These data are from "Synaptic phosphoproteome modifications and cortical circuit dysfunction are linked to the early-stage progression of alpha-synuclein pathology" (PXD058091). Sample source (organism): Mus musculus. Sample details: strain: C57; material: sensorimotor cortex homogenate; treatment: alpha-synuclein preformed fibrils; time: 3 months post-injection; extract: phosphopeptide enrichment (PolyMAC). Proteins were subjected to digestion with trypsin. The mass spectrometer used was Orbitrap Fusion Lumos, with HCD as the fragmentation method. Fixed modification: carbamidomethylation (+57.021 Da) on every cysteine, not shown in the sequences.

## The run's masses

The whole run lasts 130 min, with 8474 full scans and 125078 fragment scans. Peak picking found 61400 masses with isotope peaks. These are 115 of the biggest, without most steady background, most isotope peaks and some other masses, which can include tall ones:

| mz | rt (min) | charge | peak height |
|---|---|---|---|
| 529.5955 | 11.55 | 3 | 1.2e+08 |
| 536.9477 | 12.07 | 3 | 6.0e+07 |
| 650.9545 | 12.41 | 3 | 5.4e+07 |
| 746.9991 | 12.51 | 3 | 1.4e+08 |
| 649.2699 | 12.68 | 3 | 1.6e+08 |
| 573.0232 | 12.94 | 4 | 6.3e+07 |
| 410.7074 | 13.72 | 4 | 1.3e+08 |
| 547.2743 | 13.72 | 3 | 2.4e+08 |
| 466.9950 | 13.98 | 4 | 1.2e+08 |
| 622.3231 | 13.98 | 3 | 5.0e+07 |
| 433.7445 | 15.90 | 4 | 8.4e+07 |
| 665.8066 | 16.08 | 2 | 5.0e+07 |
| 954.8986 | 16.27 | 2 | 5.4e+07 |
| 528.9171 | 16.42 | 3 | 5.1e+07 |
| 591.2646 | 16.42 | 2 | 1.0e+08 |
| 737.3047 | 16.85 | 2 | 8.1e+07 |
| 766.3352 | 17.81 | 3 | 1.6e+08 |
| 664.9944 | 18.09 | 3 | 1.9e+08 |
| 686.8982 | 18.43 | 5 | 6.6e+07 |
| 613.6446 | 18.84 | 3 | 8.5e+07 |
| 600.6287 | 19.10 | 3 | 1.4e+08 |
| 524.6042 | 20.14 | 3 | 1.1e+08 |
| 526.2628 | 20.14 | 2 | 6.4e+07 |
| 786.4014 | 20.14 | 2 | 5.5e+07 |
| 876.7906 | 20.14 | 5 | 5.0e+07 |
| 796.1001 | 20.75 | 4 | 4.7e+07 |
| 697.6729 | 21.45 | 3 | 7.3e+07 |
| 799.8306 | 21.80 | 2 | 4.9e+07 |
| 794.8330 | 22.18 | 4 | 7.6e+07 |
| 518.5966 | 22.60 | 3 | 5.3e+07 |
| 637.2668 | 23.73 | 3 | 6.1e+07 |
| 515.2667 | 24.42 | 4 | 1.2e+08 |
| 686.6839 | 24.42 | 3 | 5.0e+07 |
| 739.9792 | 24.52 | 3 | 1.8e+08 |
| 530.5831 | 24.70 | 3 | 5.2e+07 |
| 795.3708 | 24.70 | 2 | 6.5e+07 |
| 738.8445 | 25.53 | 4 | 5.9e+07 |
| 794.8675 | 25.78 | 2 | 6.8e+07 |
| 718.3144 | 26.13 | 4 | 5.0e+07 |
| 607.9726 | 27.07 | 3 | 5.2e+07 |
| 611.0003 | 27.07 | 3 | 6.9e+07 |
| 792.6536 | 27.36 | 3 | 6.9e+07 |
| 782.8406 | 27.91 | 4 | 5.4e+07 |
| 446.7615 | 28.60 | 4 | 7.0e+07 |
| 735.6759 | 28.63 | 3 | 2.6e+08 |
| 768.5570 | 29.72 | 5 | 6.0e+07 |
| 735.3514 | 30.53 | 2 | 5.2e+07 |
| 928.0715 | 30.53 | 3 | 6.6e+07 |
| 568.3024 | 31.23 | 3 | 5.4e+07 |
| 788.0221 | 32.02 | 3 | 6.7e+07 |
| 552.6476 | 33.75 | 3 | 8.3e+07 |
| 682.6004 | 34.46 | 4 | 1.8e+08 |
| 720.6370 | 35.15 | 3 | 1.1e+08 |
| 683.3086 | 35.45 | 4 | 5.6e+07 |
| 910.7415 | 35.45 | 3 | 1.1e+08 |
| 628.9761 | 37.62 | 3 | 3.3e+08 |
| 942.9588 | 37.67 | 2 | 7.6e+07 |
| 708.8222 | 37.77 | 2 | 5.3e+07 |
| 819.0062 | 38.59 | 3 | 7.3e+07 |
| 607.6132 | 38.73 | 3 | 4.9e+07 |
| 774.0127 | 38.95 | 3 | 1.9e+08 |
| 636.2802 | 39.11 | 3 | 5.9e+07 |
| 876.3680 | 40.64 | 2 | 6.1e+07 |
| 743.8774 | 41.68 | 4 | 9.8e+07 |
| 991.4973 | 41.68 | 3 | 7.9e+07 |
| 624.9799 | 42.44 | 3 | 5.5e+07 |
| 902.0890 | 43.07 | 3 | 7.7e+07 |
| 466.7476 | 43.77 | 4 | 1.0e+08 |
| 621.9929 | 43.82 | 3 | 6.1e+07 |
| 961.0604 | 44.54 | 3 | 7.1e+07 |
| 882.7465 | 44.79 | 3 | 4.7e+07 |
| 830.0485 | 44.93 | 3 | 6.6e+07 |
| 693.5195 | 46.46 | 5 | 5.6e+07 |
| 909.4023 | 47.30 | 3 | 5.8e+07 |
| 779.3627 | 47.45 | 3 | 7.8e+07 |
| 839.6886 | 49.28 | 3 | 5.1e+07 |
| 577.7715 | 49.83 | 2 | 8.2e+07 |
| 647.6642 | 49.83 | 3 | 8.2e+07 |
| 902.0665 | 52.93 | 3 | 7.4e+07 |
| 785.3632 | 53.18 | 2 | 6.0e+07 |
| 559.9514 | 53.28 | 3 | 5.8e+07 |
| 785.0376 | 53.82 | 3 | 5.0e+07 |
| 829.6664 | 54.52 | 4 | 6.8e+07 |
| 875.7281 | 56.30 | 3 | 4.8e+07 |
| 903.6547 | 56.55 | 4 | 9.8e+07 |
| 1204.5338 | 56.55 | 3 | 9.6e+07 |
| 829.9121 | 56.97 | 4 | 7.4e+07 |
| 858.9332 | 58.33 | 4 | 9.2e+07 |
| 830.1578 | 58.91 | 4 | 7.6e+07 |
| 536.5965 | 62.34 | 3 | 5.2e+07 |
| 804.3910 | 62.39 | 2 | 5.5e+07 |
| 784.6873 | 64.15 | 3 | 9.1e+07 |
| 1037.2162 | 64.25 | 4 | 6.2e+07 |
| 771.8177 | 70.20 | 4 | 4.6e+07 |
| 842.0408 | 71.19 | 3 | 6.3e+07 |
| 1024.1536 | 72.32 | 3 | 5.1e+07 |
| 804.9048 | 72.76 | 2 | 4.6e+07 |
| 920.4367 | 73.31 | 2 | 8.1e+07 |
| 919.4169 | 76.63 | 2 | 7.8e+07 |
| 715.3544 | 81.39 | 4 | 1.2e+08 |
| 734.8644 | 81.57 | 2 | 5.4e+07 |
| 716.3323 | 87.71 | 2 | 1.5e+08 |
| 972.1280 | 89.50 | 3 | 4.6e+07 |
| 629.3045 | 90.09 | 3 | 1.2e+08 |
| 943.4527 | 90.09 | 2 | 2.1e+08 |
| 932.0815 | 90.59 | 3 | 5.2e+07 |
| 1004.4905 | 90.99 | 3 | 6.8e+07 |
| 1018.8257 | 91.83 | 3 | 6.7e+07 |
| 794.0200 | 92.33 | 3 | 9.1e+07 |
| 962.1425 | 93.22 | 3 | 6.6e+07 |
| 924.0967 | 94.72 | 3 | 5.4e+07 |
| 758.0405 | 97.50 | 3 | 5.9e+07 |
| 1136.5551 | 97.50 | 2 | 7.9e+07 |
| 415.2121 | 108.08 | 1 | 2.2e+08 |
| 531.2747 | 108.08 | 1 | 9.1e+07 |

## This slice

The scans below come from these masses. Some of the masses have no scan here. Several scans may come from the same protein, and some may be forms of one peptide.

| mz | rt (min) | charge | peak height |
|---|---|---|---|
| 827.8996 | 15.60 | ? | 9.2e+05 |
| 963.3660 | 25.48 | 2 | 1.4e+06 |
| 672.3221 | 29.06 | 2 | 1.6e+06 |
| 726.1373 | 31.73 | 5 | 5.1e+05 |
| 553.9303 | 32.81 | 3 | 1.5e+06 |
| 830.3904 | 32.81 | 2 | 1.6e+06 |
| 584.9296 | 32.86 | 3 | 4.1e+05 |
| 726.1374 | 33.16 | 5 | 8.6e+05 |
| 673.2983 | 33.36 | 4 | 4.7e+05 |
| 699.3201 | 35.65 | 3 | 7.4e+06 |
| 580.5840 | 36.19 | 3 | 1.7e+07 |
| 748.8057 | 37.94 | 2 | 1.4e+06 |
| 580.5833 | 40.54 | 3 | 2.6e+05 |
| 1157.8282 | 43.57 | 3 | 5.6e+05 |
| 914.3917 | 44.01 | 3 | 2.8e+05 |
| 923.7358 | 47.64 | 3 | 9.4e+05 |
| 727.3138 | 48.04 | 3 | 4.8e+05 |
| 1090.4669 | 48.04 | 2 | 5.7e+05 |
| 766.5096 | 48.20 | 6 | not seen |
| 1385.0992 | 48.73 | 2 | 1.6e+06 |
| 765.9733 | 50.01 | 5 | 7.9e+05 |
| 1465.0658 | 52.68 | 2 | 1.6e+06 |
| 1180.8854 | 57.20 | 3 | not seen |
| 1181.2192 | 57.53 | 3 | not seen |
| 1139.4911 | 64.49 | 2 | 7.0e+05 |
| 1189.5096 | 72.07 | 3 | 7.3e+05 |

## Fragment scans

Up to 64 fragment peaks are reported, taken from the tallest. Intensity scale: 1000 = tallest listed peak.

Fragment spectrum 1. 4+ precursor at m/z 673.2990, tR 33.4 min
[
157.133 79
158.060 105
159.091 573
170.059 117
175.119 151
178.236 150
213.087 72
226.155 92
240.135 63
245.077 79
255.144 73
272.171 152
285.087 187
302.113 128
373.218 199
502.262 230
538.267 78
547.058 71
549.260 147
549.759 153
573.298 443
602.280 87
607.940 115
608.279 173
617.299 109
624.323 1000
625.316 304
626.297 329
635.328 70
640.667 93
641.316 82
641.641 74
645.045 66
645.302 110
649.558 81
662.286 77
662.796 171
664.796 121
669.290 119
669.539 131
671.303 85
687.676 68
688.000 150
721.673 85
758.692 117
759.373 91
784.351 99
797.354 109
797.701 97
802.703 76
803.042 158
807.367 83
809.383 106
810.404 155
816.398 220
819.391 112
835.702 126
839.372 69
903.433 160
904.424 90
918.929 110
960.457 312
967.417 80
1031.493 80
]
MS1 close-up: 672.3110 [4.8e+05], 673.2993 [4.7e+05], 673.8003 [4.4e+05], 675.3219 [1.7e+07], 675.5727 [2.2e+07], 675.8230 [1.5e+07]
Match: WDETPKTERDT(ph)PGHGSGWAETPR
Probability correct: 70%
Alternative assignments: WDET(ph)PKTERDTPGHGSGWAETPR (15%); WDETPKT(ph)ERDTPGHGSGWAETPR (15%)
Assignments (top candidate):
159.09  Imm-W
175.12  y_1
255.14  y_2-NH3
272.17  y_2
302.11  b_2
373.22  y_3
502.26  y_4
549.26  y_10(2+)
549.76  y_10(2+) isotope
573.30  y_5
617.30  y_12-H2O(2+)
626.30  y_12(2+)
671.30  b_11-H3PO4(2+)
759.37  y_6
816.40  y_7
903.43  y_8
960.46  y_9
967.42  y_17(2+)

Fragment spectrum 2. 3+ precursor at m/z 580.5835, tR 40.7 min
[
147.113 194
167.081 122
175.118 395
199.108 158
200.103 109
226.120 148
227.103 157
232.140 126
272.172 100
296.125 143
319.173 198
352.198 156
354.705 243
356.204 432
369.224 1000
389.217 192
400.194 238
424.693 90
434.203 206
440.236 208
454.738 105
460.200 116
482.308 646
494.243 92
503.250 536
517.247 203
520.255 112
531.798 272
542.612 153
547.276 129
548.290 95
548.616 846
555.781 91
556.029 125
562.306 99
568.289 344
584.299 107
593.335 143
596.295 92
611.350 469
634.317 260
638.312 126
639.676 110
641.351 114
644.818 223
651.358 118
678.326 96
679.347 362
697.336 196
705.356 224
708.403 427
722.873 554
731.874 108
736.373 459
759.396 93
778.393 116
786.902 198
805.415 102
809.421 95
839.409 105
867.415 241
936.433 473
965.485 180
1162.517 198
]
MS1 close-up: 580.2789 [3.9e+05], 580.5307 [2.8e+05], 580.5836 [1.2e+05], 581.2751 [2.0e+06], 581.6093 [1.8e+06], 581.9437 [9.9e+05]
Match: SRTASLT(ph)S(ph)AASIDGSR
Probability correct: 70%
Alternative assignments: SRTAS(ph)LTS(ph)AASIDGSR (5%)
Assignments (top candidate):
175.12  y_1
200.10  b_4-NH3(2+)
319.17  y_3
434.20  y_4
503.25  b_5
547.28  y_5
634.32  y_6
705.36  y_7

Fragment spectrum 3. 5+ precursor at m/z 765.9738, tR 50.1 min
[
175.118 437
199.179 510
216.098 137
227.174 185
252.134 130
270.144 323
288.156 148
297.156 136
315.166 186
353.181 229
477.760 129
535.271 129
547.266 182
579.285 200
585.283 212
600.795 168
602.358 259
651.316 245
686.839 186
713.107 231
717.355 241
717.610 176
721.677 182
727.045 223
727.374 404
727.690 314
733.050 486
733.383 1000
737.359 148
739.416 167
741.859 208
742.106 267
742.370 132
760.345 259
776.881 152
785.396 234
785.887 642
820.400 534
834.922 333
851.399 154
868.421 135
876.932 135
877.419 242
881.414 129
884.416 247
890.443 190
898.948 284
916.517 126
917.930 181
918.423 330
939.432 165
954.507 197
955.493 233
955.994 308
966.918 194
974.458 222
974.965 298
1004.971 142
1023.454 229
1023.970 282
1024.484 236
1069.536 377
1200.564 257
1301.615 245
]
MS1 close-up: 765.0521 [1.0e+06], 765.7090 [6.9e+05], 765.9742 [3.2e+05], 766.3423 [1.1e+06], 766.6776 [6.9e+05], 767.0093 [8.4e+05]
Match: LIAASSRPNQAGSEGQLVLSSS(ph)QSEESDLGEEGKKR as its M+1 isotope
Probability correct: 15%
Alternative assignments: LIAASSRPNQAGSEGQLVLSSSQSEES(ph)DLGEEGKKR as its M+1 isotope (15%); LIAASSRPNQAGSEGQLVLSSSQS(ph)EESDLGEEGKKR as its M+1 isotope (15%); LIAASSRPNQAGSEGQLVLSS(ph)SQSEESDLGEEGKKR as its M+1 isotope (10%)
Assignments (top candidate):
175.12  y_1
199.18  a_2
227.17  b_2
916.52  y_8
917.93  y_17-H3PO4(2+)
918.42  y_17-H3PO4(2+) isotope
966.92  y_17(2+)
974.46  y_18-H3PO4(2+)
974.97  y_18-H3PO4(2+) isotope
1023.45  y_18(2+)

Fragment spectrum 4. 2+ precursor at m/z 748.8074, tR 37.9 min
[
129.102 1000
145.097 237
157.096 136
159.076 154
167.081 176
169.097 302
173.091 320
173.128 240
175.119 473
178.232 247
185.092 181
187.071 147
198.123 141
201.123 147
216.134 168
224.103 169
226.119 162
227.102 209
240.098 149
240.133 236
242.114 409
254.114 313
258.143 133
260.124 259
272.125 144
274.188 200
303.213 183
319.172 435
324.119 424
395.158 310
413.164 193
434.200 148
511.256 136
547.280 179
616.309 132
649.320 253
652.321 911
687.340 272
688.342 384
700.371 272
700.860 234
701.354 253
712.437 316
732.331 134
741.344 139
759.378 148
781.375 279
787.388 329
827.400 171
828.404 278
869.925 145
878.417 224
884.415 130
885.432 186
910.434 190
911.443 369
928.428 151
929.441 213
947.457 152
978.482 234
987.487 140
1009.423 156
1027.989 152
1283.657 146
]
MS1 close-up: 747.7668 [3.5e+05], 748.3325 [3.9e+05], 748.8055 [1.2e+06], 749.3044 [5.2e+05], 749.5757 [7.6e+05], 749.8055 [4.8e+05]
Match: TASLT(ph)SAAS(ph)IDGSR
Probability correct: 50%
Alternative assignments: TASLTS(ph)AAS(ph)IDGSR (45%)
Assignments (top candidate):
145.10  a_2
173.09  b_2
175.12  y_1
242.11  b_3-H2O
260.12  b_3
319.17  y_3
434.20  y_4
547.28  y_5
616.31  y_6-H3PO4
687.34  y_7-H3PO4

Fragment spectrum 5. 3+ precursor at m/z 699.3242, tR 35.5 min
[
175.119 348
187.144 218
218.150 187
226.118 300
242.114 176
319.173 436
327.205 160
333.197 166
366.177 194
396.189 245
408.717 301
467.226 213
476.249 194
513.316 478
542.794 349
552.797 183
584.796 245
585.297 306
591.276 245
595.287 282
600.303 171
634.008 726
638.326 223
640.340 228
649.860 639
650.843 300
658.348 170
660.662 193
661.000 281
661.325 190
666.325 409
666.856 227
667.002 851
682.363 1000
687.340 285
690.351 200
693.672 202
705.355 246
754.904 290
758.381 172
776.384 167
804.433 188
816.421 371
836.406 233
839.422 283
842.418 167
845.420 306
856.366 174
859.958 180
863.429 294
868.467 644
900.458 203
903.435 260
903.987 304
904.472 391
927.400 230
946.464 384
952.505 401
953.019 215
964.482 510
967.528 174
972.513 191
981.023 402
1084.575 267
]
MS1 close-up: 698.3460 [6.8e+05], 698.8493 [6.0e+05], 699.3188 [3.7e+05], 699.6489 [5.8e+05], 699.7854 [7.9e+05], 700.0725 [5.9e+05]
Match: LSRS(ph)RTAS(ph)LTSAASIDGSR
Probability correct: 10%
Alternative assignments: LS(ph)RSRTAS(ph)LTSAASIDGSR (10%); LSRS(ph)RTASLT(ph)SAASIDGSR (5%); LSRSRTAS(ph)LTS(ph)AASIDGSR (5%)
Assignments (top candidate):
175.12  y_1
319.17  y_3
687.34  y_7-H2O
705.36  y_7
758.38  y_8-H2O
776.38  y_8
845.42  y_9-H2O
863.43  y_9
946.46  y_10-H2O
964.48  y_10

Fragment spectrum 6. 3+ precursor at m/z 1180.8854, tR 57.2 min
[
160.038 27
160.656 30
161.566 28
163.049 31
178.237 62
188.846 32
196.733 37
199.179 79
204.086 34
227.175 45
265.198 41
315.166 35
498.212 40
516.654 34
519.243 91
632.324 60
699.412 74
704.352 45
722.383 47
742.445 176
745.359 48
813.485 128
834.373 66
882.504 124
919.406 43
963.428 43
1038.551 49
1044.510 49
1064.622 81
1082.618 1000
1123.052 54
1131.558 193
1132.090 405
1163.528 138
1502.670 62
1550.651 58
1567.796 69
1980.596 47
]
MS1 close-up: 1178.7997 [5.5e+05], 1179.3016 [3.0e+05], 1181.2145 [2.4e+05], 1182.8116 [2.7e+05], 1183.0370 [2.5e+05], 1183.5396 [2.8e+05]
Match: LIAASSRPNQAGSEGQLVLSSS(ph)QSEESDLGEEGK
Probability correct: 25%
Alternative assignments: LIAASSRPNQAGSEGQLVLSSSQS(ph)EESDLGEEGK (25%); LIAASSRPNQAGSEGQLVLSS(ph)SQSEESDLGEEGK (20%); LIAASSRPNQAGSEGQLVLS(ph)SSQSEESDLGEEGK (20%)
Assignments (top candidate):
199.18  a_2
227.18  b_2
315.17  y_3-H2O
519.24  y_5
632.32  y_6
699.41  b_7
834.37  y_8
963.43  y_9
1038.55  b_10
1502.67  b_29-H2O(2+)
1550.65  y_15-H3PO4
1567.80  b_16

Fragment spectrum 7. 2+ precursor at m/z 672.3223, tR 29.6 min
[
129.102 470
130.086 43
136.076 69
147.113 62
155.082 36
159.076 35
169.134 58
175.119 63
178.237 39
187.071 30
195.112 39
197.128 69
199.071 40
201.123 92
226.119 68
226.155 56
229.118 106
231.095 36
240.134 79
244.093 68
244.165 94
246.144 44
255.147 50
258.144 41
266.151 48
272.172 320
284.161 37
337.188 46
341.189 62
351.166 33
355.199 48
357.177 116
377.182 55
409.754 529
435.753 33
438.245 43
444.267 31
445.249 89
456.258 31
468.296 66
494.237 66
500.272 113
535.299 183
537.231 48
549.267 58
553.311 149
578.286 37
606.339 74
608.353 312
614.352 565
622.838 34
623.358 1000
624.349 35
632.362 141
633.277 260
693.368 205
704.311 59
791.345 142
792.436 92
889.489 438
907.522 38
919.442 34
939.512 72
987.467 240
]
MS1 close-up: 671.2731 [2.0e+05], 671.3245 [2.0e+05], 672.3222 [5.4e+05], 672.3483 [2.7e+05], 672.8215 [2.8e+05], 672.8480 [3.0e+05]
Match: LDQPVSAPPS(ph)PR
Probability correct: 95%
Assignments:
175.12  y_1
201.12  a_2
229.12  b_2
240.13  internal VSA-H2O
255.15  y_2-NH3
258.14  internal VSA
266.15  internal APP
272.17  y_2
284.16  internal PVS
341.19  y_3-H3PO4
355.20  internal PVSA
357.18  b_3
438.25  y_4-H3PO4
445.25  y_9-H3PO4(2+)
494.24  y_9(2+)
535.30  y_5-H3PO4
549.27  y_10-H2O(2+)
606.34  y_6-H3PO4
633.28  y_5
704.31  y_6
791.35  y_7
792.44  y_8-H3PO4
889.49  y_9-H3PO4
987.47  y_9

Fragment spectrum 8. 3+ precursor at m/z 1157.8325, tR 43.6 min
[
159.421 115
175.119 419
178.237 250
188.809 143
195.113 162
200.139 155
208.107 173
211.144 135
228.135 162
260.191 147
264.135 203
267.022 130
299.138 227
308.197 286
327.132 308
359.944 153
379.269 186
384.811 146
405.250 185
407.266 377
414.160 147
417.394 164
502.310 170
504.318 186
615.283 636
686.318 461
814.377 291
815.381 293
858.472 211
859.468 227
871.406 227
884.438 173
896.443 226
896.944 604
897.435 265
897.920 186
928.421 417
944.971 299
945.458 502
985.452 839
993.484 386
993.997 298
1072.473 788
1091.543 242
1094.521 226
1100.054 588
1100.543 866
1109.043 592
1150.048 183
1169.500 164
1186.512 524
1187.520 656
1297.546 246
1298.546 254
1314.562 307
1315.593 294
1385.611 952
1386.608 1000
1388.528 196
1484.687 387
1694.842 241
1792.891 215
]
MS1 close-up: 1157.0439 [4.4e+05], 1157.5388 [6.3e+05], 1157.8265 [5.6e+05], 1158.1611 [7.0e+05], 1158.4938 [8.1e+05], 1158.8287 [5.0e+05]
Match: YYSEGES(ph)AGGGSSSSPPPPLVAQNSGGGGAAGGGPGDR
Probability correct: 35%
Alternative assignments: YYSEGESAGGGSSSS(ph)PPPPLVAQNSGGGGAAGGGPGDR (15%); YYSEGESAGGGS(ph)SSSPPPPLVAQNSGGGGAAGGGPGDR (10%); YYSEGESAGGGSS(ph)SSPPPPLVAQNSGGGGAAGGGPGDR (10%)
Assignments (top candidate):
175.12  y_1
195.11  internal PP
211.14  internal PL
299.14  a_2
308.20  internal PPL
327.13  b_2
405.25  internal PPPL
407.27  internal PPLV
414.16  b_3
504.32  internal PPPLV
615.28  y_7
686.32  y_8
814.38  y_10
815.38  y_10 isotope
871.41  y_11
896.44  y_21(2+)
928.42  y_12
944.97  y_22(2+)
985.45  y_13
993.48  y_23(2+)
1072.47  y_14
1169.50  y_15-NH3
1186.51  y_15
1187.52  y_15 isotope
1297.55  y_16-NH3
1298.55  y_16-NH3 isotope
1314.56  y_16
1385.61  y_17
1386.61  y_17 isotope
1388.53  b_15-H3PO4
1484.69  y_18
1694.84  y_20

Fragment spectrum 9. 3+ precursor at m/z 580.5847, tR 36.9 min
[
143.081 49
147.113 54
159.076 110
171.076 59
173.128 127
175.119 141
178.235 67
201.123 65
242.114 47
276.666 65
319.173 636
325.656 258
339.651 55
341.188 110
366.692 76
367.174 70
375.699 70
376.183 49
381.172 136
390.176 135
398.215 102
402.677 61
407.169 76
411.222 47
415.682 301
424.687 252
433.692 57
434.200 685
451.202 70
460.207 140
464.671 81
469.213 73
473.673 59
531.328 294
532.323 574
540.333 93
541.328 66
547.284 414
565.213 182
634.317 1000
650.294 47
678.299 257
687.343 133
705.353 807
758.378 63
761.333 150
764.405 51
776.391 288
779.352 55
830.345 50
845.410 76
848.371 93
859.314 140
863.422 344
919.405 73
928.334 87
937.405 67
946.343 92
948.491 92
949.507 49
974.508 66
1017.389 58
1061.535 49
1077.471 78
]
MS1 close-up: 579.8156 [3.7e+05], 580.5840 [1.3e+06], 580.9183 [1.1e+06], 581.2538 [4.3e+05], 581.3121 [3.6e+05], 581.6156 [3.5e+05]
Match: S(ph)RTAS(ph)LTSAASIDGSR
Probability correct: 55%
Alternative assignments: SRT(ph)AS(ph)LTSAASIDGSR (40%)
Assignments (top candidate):
143.08  internal AA
159.08  internal SA
173.13  internal SI-CO
175.12  y_1
201.12  internal SI
319.17  y_3
339.65  b_6-H3PO4(2+)
390.18  b_7-H3PO4(2+)
398.22  b_4-H3PO4
433.69  b_8-H3PO4(2+)
434.20  y_4
469.21  b_9-H3PO4(2+)
473.67  b_8-H2O(2+)
547.28  y_5
565.21  b_5-H3PO4
634.32  y_6
678.30  b_6-H3PO4
687.34  y_7-H2O
705.35  y_7
758.38  y_8-H2O
776.39  y_8
779.35  b_7-H3PO4
845.41  y_9-H2O
859.31  b_7-H2O
863.42  y_9
946.34  b_8-H2O
1017.39  b_9-H2O

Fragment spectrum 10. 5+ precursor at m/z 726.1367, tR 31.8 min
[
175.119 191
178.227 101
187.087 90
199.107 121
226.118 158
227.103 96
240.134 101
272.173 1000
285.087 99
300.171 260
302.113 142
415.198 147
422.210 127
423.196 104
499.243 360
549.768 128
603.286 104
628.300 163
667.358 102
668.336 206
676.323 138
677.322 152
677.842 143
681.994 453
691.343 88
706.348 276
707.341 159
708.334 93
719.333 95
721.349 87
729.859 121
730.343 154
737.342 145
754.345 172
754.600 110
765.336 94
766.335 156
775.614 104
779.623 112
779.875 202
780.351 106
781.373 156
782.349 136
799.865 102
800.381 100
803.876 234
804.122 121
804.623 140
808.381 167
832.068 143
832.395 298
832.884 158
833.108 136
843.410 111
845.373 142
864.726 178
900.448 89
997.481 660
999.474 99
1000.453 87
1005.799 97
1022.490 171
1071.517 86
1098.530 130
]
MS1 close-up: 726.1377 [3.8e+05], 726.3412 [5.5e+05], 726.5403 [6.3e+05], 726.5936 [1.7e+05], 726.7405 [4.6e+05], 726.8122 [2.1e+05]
Match: IWDPTPSHT(ph)PAGAATPGRGDTPGHATPGHGGATSSAR
Probability correct: 35%
Alternative assignments: IWDPTPSHTPAGAAT(ph)PGRGDTPGHATPGHGGATSSAR (20%); IWDPT(ph)PSHTPAGAATPGRGDTPGHATPGHGGATSSAR (20%); IWDPTPS(ph)HTPAGAATPGRGDTPGHATPGHGGATSSAR (10%)
Assignments (top candidate):
175.12  y_1
226.12  internal PAG
272.17  a_2
300.17  b_2
415.20  b_3
422.21  y_9(2+)
423.20  internal TPSH
499.24  y_11(2+)
549.77  y_12(2+)
681.99  y_22(3+)
706.35  y_8
781.37  y_17(2+)
843.41  y_9
997.48  y_11
1022.49  y_22(2+)
1098.53  y_12

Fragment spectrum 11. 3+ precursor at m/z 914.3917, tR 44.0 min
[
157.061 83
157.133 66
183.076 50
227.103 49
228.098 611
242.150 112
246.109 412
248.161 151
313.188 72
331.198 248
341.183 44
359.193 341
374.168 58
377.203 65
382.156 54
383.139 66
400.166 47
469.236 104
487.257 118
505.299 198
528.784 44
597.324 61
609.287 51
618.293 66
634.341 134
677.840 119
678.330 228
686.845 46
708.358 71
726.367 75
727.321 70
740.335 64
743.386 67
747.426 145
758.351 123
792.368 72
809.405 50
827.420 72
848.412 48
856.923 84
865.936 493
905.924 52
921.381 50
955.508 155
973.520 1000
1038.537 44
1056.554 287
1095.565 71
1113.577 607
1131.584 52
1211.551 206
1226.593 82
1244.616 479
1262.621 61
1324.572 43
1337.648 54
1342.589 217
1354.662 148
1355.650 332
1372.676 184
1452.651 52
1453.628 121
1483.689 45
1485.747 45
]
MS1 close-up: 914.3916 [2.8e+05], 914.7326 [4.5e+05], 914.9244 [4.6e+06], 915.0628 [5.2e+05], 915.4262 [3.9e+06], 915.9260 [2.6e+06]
Match: ITY(ph)TRSPDGDGVGSGYIEENEDASK as its M+1 isotope
Probability correct: 20%
Alternative assignments: ITYTRSPDGDGVGSGY(ph)IEENEDASK as its M+1 isotope (15%); ITYTRS(ph)PDGDGVGSGYIEENEDASK as its M+1 isotope (10%); ITYTRSPDGDGVGS(ph)GYIEENEDASK as its M+1 isotope (5%)
Assignments (top candidate):
740.34  y_14-H2O(2+)
921.38  y_8
1324.57  b_12-H2O
1342.59  b_12

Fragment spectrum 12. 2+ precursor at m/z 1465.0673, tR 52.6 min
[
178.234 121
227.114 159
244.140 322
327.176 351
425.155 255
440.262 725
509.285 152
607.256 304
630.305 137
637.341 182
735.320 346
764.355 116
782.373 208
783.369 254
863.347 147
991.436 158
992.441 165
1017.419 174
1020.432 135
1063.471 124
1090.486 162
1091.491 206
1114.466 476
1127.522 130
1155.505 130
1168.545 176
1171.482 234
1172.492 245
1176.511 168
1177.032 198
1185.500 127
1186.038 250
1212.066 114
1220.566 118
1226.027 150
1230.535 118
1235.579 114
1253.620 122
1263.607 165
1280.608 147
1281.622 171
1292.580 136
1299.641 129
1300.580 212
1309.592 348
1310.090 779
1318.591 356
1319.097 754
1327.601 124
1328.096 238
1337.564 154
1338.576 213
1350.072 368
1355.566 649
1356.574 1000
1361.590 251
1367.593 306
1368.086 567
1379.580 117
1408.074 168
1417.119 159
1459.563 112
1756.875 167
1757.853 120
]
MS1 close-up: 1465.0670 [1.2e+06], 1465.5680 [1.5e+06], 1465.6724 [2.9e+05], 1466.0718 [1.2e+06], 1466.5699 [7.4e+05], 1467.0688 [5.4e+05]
Match: S(ph)RTLS(ph)QSSESGT(ph)LPSGPPGHTMEVSC
Probability correct: 45%
Alternative assignments: S(ph)RTLS(ph)QSSES(ph)GTLPSGPPGHTMEVSC (5%); S(ph)RTLS(ph)QSS(ph)ESGTLPSGPPGHTMEVSC (5%)
Assignments (top candidate):
327.18  b_3-H3PO4
425.16  b_3
440.26  b_4-H3PO4
607.26  b_5-H3PO4
735.32  b_6-H3PO4
863.35  y_7
1017.42  y_9
1114.47  y_10
1171.48  y_11
1172.49  y_11 isotope
1337.56  y_13-H2O
1338.58  y_13-H2O isotope
1355.57  y_13
1356.57  y_13 isotope

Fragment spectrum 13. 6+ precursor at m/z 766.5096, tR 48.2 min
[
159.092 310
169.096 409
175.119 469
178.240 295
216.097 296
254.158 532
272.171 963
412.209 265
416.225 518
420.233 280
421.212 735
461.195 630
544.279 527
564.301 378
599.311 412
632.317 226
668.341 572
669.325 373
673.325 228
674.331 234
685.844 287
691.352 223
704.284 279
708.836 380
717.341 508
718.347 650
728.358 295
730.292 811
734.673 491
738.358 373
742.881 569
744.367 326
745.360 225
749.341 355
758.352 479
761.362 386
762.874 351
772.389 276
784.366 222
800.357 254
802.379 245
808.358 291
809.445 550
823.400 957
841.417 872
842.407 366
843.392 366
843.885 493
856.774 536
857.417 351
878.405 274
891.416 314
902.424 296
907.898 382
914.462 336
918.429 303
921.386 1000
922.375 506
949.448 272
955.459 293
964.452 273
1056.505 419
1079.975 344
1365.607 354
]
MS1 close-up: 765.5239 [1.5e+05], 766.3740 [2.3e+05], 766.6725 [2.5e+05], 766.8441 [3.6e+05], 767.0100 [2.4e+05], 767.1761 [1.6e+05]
Match: unknown

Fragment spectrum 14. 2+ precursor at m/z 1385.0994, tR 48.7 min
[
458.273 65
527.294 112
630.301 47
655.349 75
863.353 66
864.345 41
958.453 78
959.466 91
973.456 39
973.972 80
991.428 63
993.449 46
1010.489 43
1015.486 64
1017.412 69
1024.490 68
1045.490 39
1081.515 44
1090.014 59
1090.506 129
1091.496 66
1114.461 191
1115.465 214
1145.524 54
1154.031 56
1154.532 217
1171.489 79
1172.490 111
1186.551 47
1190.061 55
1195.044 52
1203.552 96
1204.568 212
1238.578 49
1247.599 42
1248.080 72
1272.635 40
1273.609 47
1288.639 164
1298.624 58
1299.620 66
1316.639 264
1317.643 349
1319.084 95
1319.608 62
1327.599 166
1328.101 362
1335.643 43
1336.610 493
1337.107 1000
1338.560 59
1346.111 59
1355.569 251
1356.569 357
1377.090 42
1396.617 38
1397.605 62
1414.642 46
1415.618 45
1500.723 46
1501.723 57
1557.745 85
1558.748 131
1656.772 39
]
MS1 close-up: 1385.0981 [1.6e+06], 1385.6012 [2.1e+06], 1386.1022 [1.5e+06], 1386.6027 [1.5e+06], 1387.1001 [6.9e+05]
Match: SRTLS(ph)QSSESGTLPSGPPGHTMEVSC
Probability correct: 30%
Alternative assignments: S(ph)RTLSQSSESGTLPSGPPGHTMEVSC (30%); SRTLSQSS(ph)ESGTLPSGPPGHTMEVSC (10%); SRTLSQS(ph)SESGTLPSGPPGHTMEVSC (10%)
Assignments (top candidate):
458.27  b_4
527.29  b_5-H3PO4
655.35  b_6-H3PO4
863.35  y_7
958.45  b_9-H3PO4
973.46  b_20-H3PO4(2+)
1017.41  y_9
1045.49  b_10-H3PO4
1114.46  y_10
1115.47  y_10 isotope
1154.03  b_23-H3PO4(2+)
1171.49  y_11
1172.49  y_11 isotope
1203.55  b_12-H3PO4
1316.64  b_13-H3PO4
1317.64  b_13-H3PO4 isotope
1355.57  y_13
1356.57  y_13 isotope
1396.62  b_13-H2O
1397.61  b_13-NH3
1414.64  b_13
1500.72  b_15-H3PO4
1501.72  b_15-H3PO4 isotope
1557.75  b_16-H3PO4
1558.75  b_16-H3PO4 isotope

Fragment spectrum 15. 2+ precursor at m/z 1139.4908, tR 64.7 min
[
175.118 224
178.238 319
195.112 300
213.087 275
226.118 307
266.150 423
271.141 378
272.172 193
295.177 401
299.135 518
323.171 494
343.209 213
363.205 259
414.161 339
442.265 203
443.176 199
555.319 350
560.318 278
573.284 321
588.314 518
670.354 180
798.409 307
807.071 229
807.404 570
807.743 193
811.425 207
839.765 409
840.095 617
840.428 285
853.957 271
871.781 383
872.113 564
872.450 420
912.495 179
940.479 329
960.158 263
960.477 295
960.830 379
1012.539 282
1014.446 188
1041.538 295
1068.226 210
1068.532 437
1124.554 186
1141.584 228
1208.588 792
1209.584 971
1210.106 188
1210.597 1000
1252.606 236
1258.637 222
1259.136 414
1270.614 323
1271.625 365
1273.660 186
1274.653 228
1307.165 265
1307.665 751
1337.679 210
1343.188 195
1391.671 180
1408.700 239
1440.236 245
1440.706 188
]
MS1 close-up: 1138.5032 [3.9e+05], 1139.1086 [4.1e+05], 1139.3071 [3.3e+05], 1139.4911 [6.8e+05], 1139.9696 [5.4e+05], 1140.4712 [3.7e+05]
Match: APPPS(ph)VCFLCS(ph)RGAFQAPR
Probability correct: 75%
Assignments:
175.12  y_1
266.15  b_3
272.17  y_2
343.21  y_3
363.21  b_4

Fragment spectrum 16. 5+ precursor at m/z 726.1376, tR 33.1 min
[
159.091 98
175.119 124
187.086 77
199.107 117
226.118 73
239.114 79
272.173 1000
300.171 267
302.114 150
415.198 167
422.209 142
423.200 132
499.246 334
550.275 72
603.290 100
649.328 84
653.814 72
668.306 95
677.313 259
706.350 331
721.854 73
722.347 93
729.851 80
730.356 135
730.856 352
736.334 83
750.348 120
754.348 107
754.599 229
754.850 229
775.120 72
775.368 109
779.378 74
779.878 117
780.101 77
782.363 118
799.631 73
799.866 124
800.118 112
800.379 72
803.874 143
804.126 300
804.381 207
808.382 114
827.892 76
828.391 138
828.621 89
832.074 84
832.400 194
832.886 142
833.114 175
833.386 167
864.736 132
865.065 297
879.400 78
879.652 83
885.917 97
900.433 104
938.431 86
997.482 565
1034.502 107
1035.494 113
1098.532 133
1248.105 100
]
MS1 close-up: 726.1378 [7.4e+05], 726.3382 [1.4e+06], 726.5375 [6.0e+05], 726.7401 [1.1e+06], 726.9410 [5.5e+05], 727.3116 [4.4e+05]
Match: IWDPTPSHTPAGAATPGRGDT(ph)PGHATPGHGGATSSAR
Probability correct: 40%
Alternative assignments: IWDPTPSHTPAGAAT(ph)PGRGDTPGHATPGHGGATSSAR (35%); IWDPT(ph)PSHTPAGAATPGRGDTPGHATPGHGGATSSAR (5%); IWDPTPSHT(ph)PAGAATPGRGDTPGHATPGHGGATSSAR (5%)
Assignments (top candidate):
159.09  Imm-W
175.12  y_1
199.11  internal PT
226.12  internal PAG
239.11  internal HT
272.17  a_2
300.17  b_2
302.11  internal WD
415.20  b_3
422.21  y_9(2+)
423.20  internal TPSH
499.25  y_11(2+)
649.33  y_7
653.81  y_14(2+)
706.35  y_8
721.85  y_16-H2O(2+)
722.35  y_16-NH3(2+)
730.86  y_16(2+)
779.38  b_7-H2O
864.74  y_28(3+)
865.07  y_28(3+) isotope
900.43  y_10
997.48  y_11
1035.49  b_9
1098.53  y_12

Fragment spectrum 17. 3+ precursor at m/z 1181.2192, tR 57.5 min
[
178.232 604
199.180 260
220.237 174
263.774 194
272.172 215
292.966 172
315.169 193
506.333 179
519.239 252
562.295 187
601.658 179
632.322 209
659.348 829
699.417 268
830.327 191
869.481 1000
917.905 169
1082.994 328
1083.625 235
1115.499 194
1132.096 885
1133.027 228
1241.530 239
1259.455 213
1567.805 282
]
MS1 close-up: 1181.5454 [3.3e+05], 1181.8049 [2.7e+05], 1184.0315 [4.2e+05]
Match: LIAASSRPNQAGSEGQLVLSSSQSEES(ph)DLGEEGK as its M+1 isotope
Probability correct: 15%
Alternative assignments: LIAASSRPNQAGSEGQLVLSSSQS(ph)EESDLGEEGK as its M+1 isotope (15%); LIAASSRPNQAGSEGQLVLSSS(ph)QSEESDLGEEGK as its M+1 isotope (10%); LIAASSRPNQAGSEGQLVLS(ph)SSQSEESDLGEEGK as its M+1 isotope (10%)
Assignments (top candidate):
199.18  a_2
315.17  y_3-H2O
519.24  y_5
632.32  y_6
699.42  b_7
1259.46  y_11
1567.81  b_16

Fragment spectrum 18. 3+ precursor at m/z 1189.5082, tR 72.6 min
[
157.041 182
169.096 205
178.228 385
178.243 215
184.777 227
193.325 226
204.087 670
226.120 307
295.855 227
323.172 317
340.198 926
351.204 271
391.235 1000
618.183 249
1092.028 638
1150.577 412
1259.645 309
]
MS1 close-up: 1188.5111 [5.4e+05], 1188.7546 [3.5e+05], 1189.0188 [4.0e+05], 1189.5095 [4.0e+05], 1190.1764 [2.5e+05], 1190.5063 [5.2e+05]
Match: unidentified

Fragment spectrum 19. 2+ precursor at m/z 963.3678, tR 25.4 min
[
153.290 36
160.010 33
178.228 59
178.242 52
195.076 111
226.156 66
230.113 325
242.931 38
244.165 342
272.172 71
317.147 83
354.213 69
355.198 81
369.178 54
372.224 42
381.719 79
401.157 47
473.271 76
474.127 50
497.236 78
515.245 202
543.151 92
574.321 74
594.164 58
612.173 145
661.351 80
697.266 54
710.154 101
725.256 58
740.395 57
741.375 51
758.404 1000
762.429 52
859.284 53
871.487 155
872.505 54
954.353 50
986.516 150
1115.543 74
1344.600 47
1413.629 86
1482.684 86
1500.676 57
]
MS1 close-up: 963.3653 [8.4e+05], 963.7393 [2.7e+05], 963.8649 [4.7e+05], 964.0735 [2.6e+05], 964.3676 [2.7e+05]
Match: TQSS(ph)S(ph)CEDLPSTTQPK
Probability correct: 90%
Alternative assignments: TQS(ph)SS(ph)CEDLPSTTQPK (5%)
Assignments (top candidate):
226.16  y_2-H2O
230.11  b_2
244.17  y_2
317.15  b_3
354.21  y_3-H2O
355.20  y_3-NH3
372.22  y_3
473.27  y_4
515.25  internal PSTTQ
574.32  y_5
661.35  y_6
740.40  y_7-H2O
741.38  y_7-NH3
758.40  y_7
871.49  y_8
954.35  p-H2O(2+)
986.52  y_9
1344.60  y_12-H3PO4

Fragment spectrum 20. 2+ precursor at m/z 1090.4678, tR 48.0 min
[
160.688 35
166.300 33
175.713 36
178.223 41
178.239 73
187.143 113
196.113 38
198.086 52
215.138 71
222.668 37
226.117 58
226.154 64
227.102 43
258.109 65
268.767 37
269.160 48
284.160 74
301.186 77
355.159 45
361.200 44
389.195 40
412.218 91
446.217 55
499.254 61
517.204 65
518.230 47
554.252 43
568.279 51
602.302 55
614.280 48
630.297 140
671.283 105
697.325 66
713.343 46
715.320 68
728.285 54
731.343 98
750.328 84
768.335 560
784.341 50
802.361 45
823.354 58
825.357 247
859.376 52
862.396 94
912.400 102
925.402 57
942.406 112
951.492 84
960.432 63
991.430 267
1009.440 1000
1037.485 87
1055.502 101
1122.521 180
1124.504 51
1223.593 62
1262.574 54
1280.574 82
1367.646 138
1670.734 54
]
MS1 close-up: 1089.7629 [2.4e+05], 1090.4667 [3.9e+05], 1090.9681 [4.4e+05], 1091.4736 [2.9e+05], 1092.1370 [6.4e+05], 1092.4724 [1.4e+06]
Match: TLS(ph)QSSESGTLPSGPPGHTME
Probability correct: 85%
Assignments:
187.14  a_2
215.14  b_2
284.16  b_3-H3PO4
389.20  internal PPGH
412.22  b_4-H3PO4
499.25  b_5-H3PO4
517.20  y_4
671.28  y_6
715.32  b_7-H3PO4
750.33  y_7-H2O
768.34  y_7
802.36  b_8-H3PO4
825.36  y_8
859.38  b_9-H3PO4
912.40  y_9
942.41  b_19-H2O(2+)
960.43  b_10-H3PO4
991.43  y_10-H2O
1009.44  y_10
1122.52  y_11
1223.59  y_12
1262.57  y_13-H2O
1280.57  y_13
1367.65  y_14
1670.73  y_17

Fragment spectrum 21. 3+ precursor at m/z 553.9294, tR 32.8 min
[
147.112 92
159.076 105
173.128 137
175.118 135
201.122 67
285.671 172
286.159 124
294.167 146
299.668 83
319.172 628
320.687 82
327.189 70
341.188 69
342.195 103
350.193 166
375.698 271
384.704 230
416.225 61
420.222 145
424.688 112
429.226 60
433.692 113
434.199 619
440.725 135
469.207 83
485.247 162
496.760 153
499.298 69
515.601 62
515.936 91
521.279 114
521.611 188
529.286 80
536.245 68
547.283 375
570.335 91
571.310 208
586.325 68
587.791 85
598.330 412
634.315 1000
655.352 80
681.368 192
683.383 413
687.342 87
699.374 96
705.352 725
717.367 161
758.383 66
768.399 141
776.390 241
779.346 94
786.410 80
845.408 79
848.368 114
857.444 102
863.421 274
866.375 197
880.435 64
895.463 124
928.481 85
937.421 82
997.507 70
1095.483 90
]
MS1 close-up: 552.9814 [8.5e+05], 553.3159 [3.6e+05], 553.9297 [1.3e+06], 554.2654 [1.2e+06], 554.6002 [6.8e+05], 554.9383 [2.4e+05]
Match: SRTAS(ph)LTSAASIDGSR
Probability correct: 95%
Assignments:
159.08  internal SA
173.13  internal SI-CO
175.12  y_1
201.12  internal SI
299.67  b_6-H3PO4(2+)
319.17  y_3
350.19  b_7-H3PO4(2+)
416.23  b_4
429.23  b_9-H3PO4(2+)
433.69  b_8-H2O(2+)
434.20  y_4
469.21  b_9-H2O(2+)
485.25  b_5-H3PO4
547.28  y_5
598.33  b_6-H3PO4
634.32  y_6
687.34  y_7-H2O
699.37  b_7-H3PO4
705.35  y_7
758.38  y_8-H2O
776.39  y_8
779.35  b_7-H2O
786.41  b_8-H3PO4
845.41  y_9-H2O
857.44  b_9-H3PO4
863.42  y_9
866.38  b_8-H2O
928.48  b_10-H3PO4
937.42  b_9-H2O
1095.48  b_11-H2O

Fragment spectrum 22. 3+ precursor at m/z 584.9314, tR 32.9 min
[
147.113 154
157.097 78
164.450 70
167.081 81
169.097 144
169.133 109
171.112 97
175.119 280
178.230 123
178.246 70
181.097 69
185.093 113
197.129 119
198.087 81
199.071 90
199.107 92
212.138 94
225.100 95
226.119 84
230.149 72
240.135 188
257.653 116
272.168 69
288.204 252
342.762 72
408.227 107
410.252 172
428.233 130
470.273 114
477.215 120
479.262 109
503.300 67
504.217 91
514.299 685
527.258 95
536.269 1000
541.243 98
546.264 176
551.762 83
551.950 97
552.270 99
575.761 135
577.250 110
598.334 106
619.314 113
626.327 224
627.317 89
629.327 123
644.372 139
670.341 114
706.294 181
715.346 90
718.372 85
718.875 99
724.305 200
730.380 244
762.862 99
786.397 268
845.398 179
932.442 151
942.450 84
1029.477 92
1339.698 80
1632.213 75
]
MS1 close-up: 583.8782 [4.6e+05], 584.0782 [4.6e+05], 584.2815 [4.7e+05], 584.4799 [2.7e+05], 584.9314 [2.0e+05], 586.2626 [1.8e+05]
Match: RAS(ph)ISEPSDTDPELR
Probability correct: 98%
Assignments:
175.12  y_1
257.65  y_4(2+)
288.20  y_2
410.25  b_4-H3PO4
514.30  y_4
552.27  p-H3PO4(3+)
577.25  b_5-H2O
626.33  b_6-H3PO4
629.33  y_5
706.29  b_6-H2O
724.31  b_6
730.38  y_6
845.40  y_7
932.44  y_8
1029.48  y_9

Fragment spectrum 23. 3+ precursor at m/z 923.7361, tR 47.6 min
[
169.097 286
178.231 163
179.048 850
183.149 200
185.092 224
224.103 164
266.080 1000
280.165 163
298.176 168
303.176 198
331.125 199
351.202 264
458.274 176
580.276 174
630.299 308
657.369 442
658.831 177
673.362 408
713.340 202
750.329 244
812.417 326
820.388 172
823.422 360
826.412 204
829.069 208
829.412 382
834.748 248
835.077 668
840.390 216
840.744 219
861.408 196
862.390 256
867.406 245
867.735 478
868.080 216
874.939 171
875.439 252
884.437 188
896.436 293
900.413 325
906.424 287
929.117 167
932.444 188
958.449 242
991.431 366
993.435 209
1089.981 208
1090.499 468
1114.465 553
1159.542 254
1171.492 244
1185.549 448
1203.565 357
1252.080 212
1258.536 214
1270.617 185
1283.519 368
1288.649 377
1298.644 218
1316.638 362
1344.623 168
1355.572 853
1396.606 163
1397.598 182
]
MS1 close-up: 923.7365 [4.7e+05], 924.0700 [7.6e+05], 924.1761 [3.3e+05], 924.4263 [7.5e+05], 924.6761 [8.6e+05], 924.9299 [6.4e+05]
Match: SRTLSQS(ph)SESGTLPSGPPGHTMEVSC
Probability correct: 50%
Alternative assignments: SRTLSQSS(ph)ESGTLPSGPPGHTMEVSC (35%)
Assignments (top candidate):
179.05  y_1
266.08  y_2
280.17  internal LPS-H2O
298.18  internal LPS
458.27  b_4
658.83  b_13-H3PO4(2+)
673.36  b_6
829.41  b_8-H3PO4
958.45  b_9-H3PO4
1114.47  y_10
1171.49  y_11
1203.57  b_12-H3PO4
1283.52  b_12-H2O
1316.64  b_13-H3PO4
1355.57  y_13
1396.61  b_13-H2O
1397.60  b_13-NH3

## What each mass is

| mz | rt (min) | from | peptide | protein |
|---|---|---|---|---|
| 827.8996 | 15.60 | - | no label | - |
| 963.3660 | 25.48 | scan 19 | TQSS(ph)S(ph)CEDLPSTTQPK (site uncertain) | Cask |
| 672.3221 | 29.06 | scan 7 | LDQPVSAPPS(ph)PR | Ccdc6 |
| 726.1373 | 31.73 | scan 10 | IWDPTPSHT(ph)PAGAATPGRGDTPGHATPGHGGATSSAR (site uncertain) | Sf3b1 |
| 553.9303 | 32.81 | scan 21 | SRTAS(ph)LTSAASIDGSR | Ndrg2 |
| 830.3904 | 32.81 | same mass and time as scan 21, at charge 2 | SRTAS(ph)LTSAASIDGSR | Ndrg2 |
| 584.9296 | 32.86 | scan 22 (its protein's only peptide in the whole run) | RAS(ph)ISEPSDTDPELR | Stk11ip (rests on one peptide) |
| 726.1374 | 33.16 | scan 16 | IWDPTPSHTPAGAATPGRGDT(ph)PGHATPGHGGATSSAR (site uncertain) | Sf3b1 |
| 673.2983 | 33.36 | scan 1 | WDETPKTERDT(ph)PGHGSGWAETPR (site uncertain) | Sf3b1 |
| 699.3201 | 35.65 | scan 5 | LSRS(ph)RTAS(ph)LTSAASIDGSR (only a guess) | Ndrg2, if the peptide is right |
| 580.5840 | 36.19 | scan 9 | S(ph)RTAS(ph)LTSAASIDGSR (site uncertain) | Ndrg2 |
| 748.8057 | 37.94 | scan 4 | TASLT(ph)SAAS(ph)IDGSR (site uncertain) | Ndrg2 |
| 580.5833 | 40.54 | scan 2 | SRTASLT(ph)S(ph)AASIDGSR (uncertain) | Ndrg2, if the peptide is right |
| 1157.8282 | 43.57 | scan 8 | YYSEGES(ph)AGGGSSSSPPPPLVAQNSGGGGAAGGGPGDR (only a guess) | Ddhd1, if the peptide is right |
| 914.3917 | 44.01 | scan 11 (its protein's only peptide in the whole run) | ITY(ph)TRSPDGDGVGSGYIEENEDASK as its M+1 isotope (only a guess) | Fbxo9, if the peptide is right (rests on one peptide) |
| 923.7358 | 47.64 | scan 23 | SRTLSQS(ph)SESGTLPSGPPGHTMEVSC (site uncertain) | Ndrg2 |
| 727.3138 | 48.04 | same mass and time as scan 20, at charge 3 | TLS(ph)QSSESGTLPSGPPGHTME | Ndrg2 |
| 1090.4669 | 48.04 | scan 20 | TLS(ph)QSSESGTLPSGPPGHTME | Ndrg2 |
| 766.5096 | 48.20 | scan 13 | no label | - |
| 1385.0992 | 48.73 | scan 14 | SRTLS(ph)QSSESGTLPSGPPGHTMEVSC (site uncertain) | Ndrg2 |
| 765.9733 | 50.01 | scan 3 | LIAASSRPNQAGSEGQLVLSSS(ph)QSEESDLGEEGKKR as its M+1 isotope (only a guess) | Appl1, if the peptide is right |
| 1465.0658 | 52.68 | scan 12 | S(ph)RTLS(ph)QSSESGT(ph)LPSGPPGHTMEVSC (only a guess) | Ndrg2, if the peptide is right |
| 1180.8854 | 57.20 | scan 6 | LIAASSRPNQAGSEGQLVLSSS(ph)QSEESDLGEEGK (site uncertain) | Appl1 |
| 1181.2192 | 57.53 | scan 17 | LIAASSRPNQAGSEGQLVLSSSQSEES(ph)DLGEEGK as its M+1 isotope (only a guess) | Appl1, if the peptide is right |
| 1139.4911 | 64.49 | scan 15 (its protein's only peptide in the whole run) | APPPS(ph)VCFLCS(ph)RGAFQAPR (uncertain) | Uncharacterized protein (Q9CYP8), if the peptide is right (rests on one peptide) |
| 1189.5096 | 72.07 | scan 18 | no label | - |

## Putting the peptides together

- Scans 1, 10 and 16: 2 peptides of Splicing factor 3B subunit 1 (Sf3b1, Q99NB9). These scans cover residues 253-289 and 293-315 of its 1304 residues.
- Scans 4, 9, 14, 20, 21 and 23: 4 peptides of Protein NDRG2 (Ndrg2, Q9QYG0). These scans cover residues 328-343 and 346-371 of its 371 residues. Scans 2, 5 and 12 may belong here too.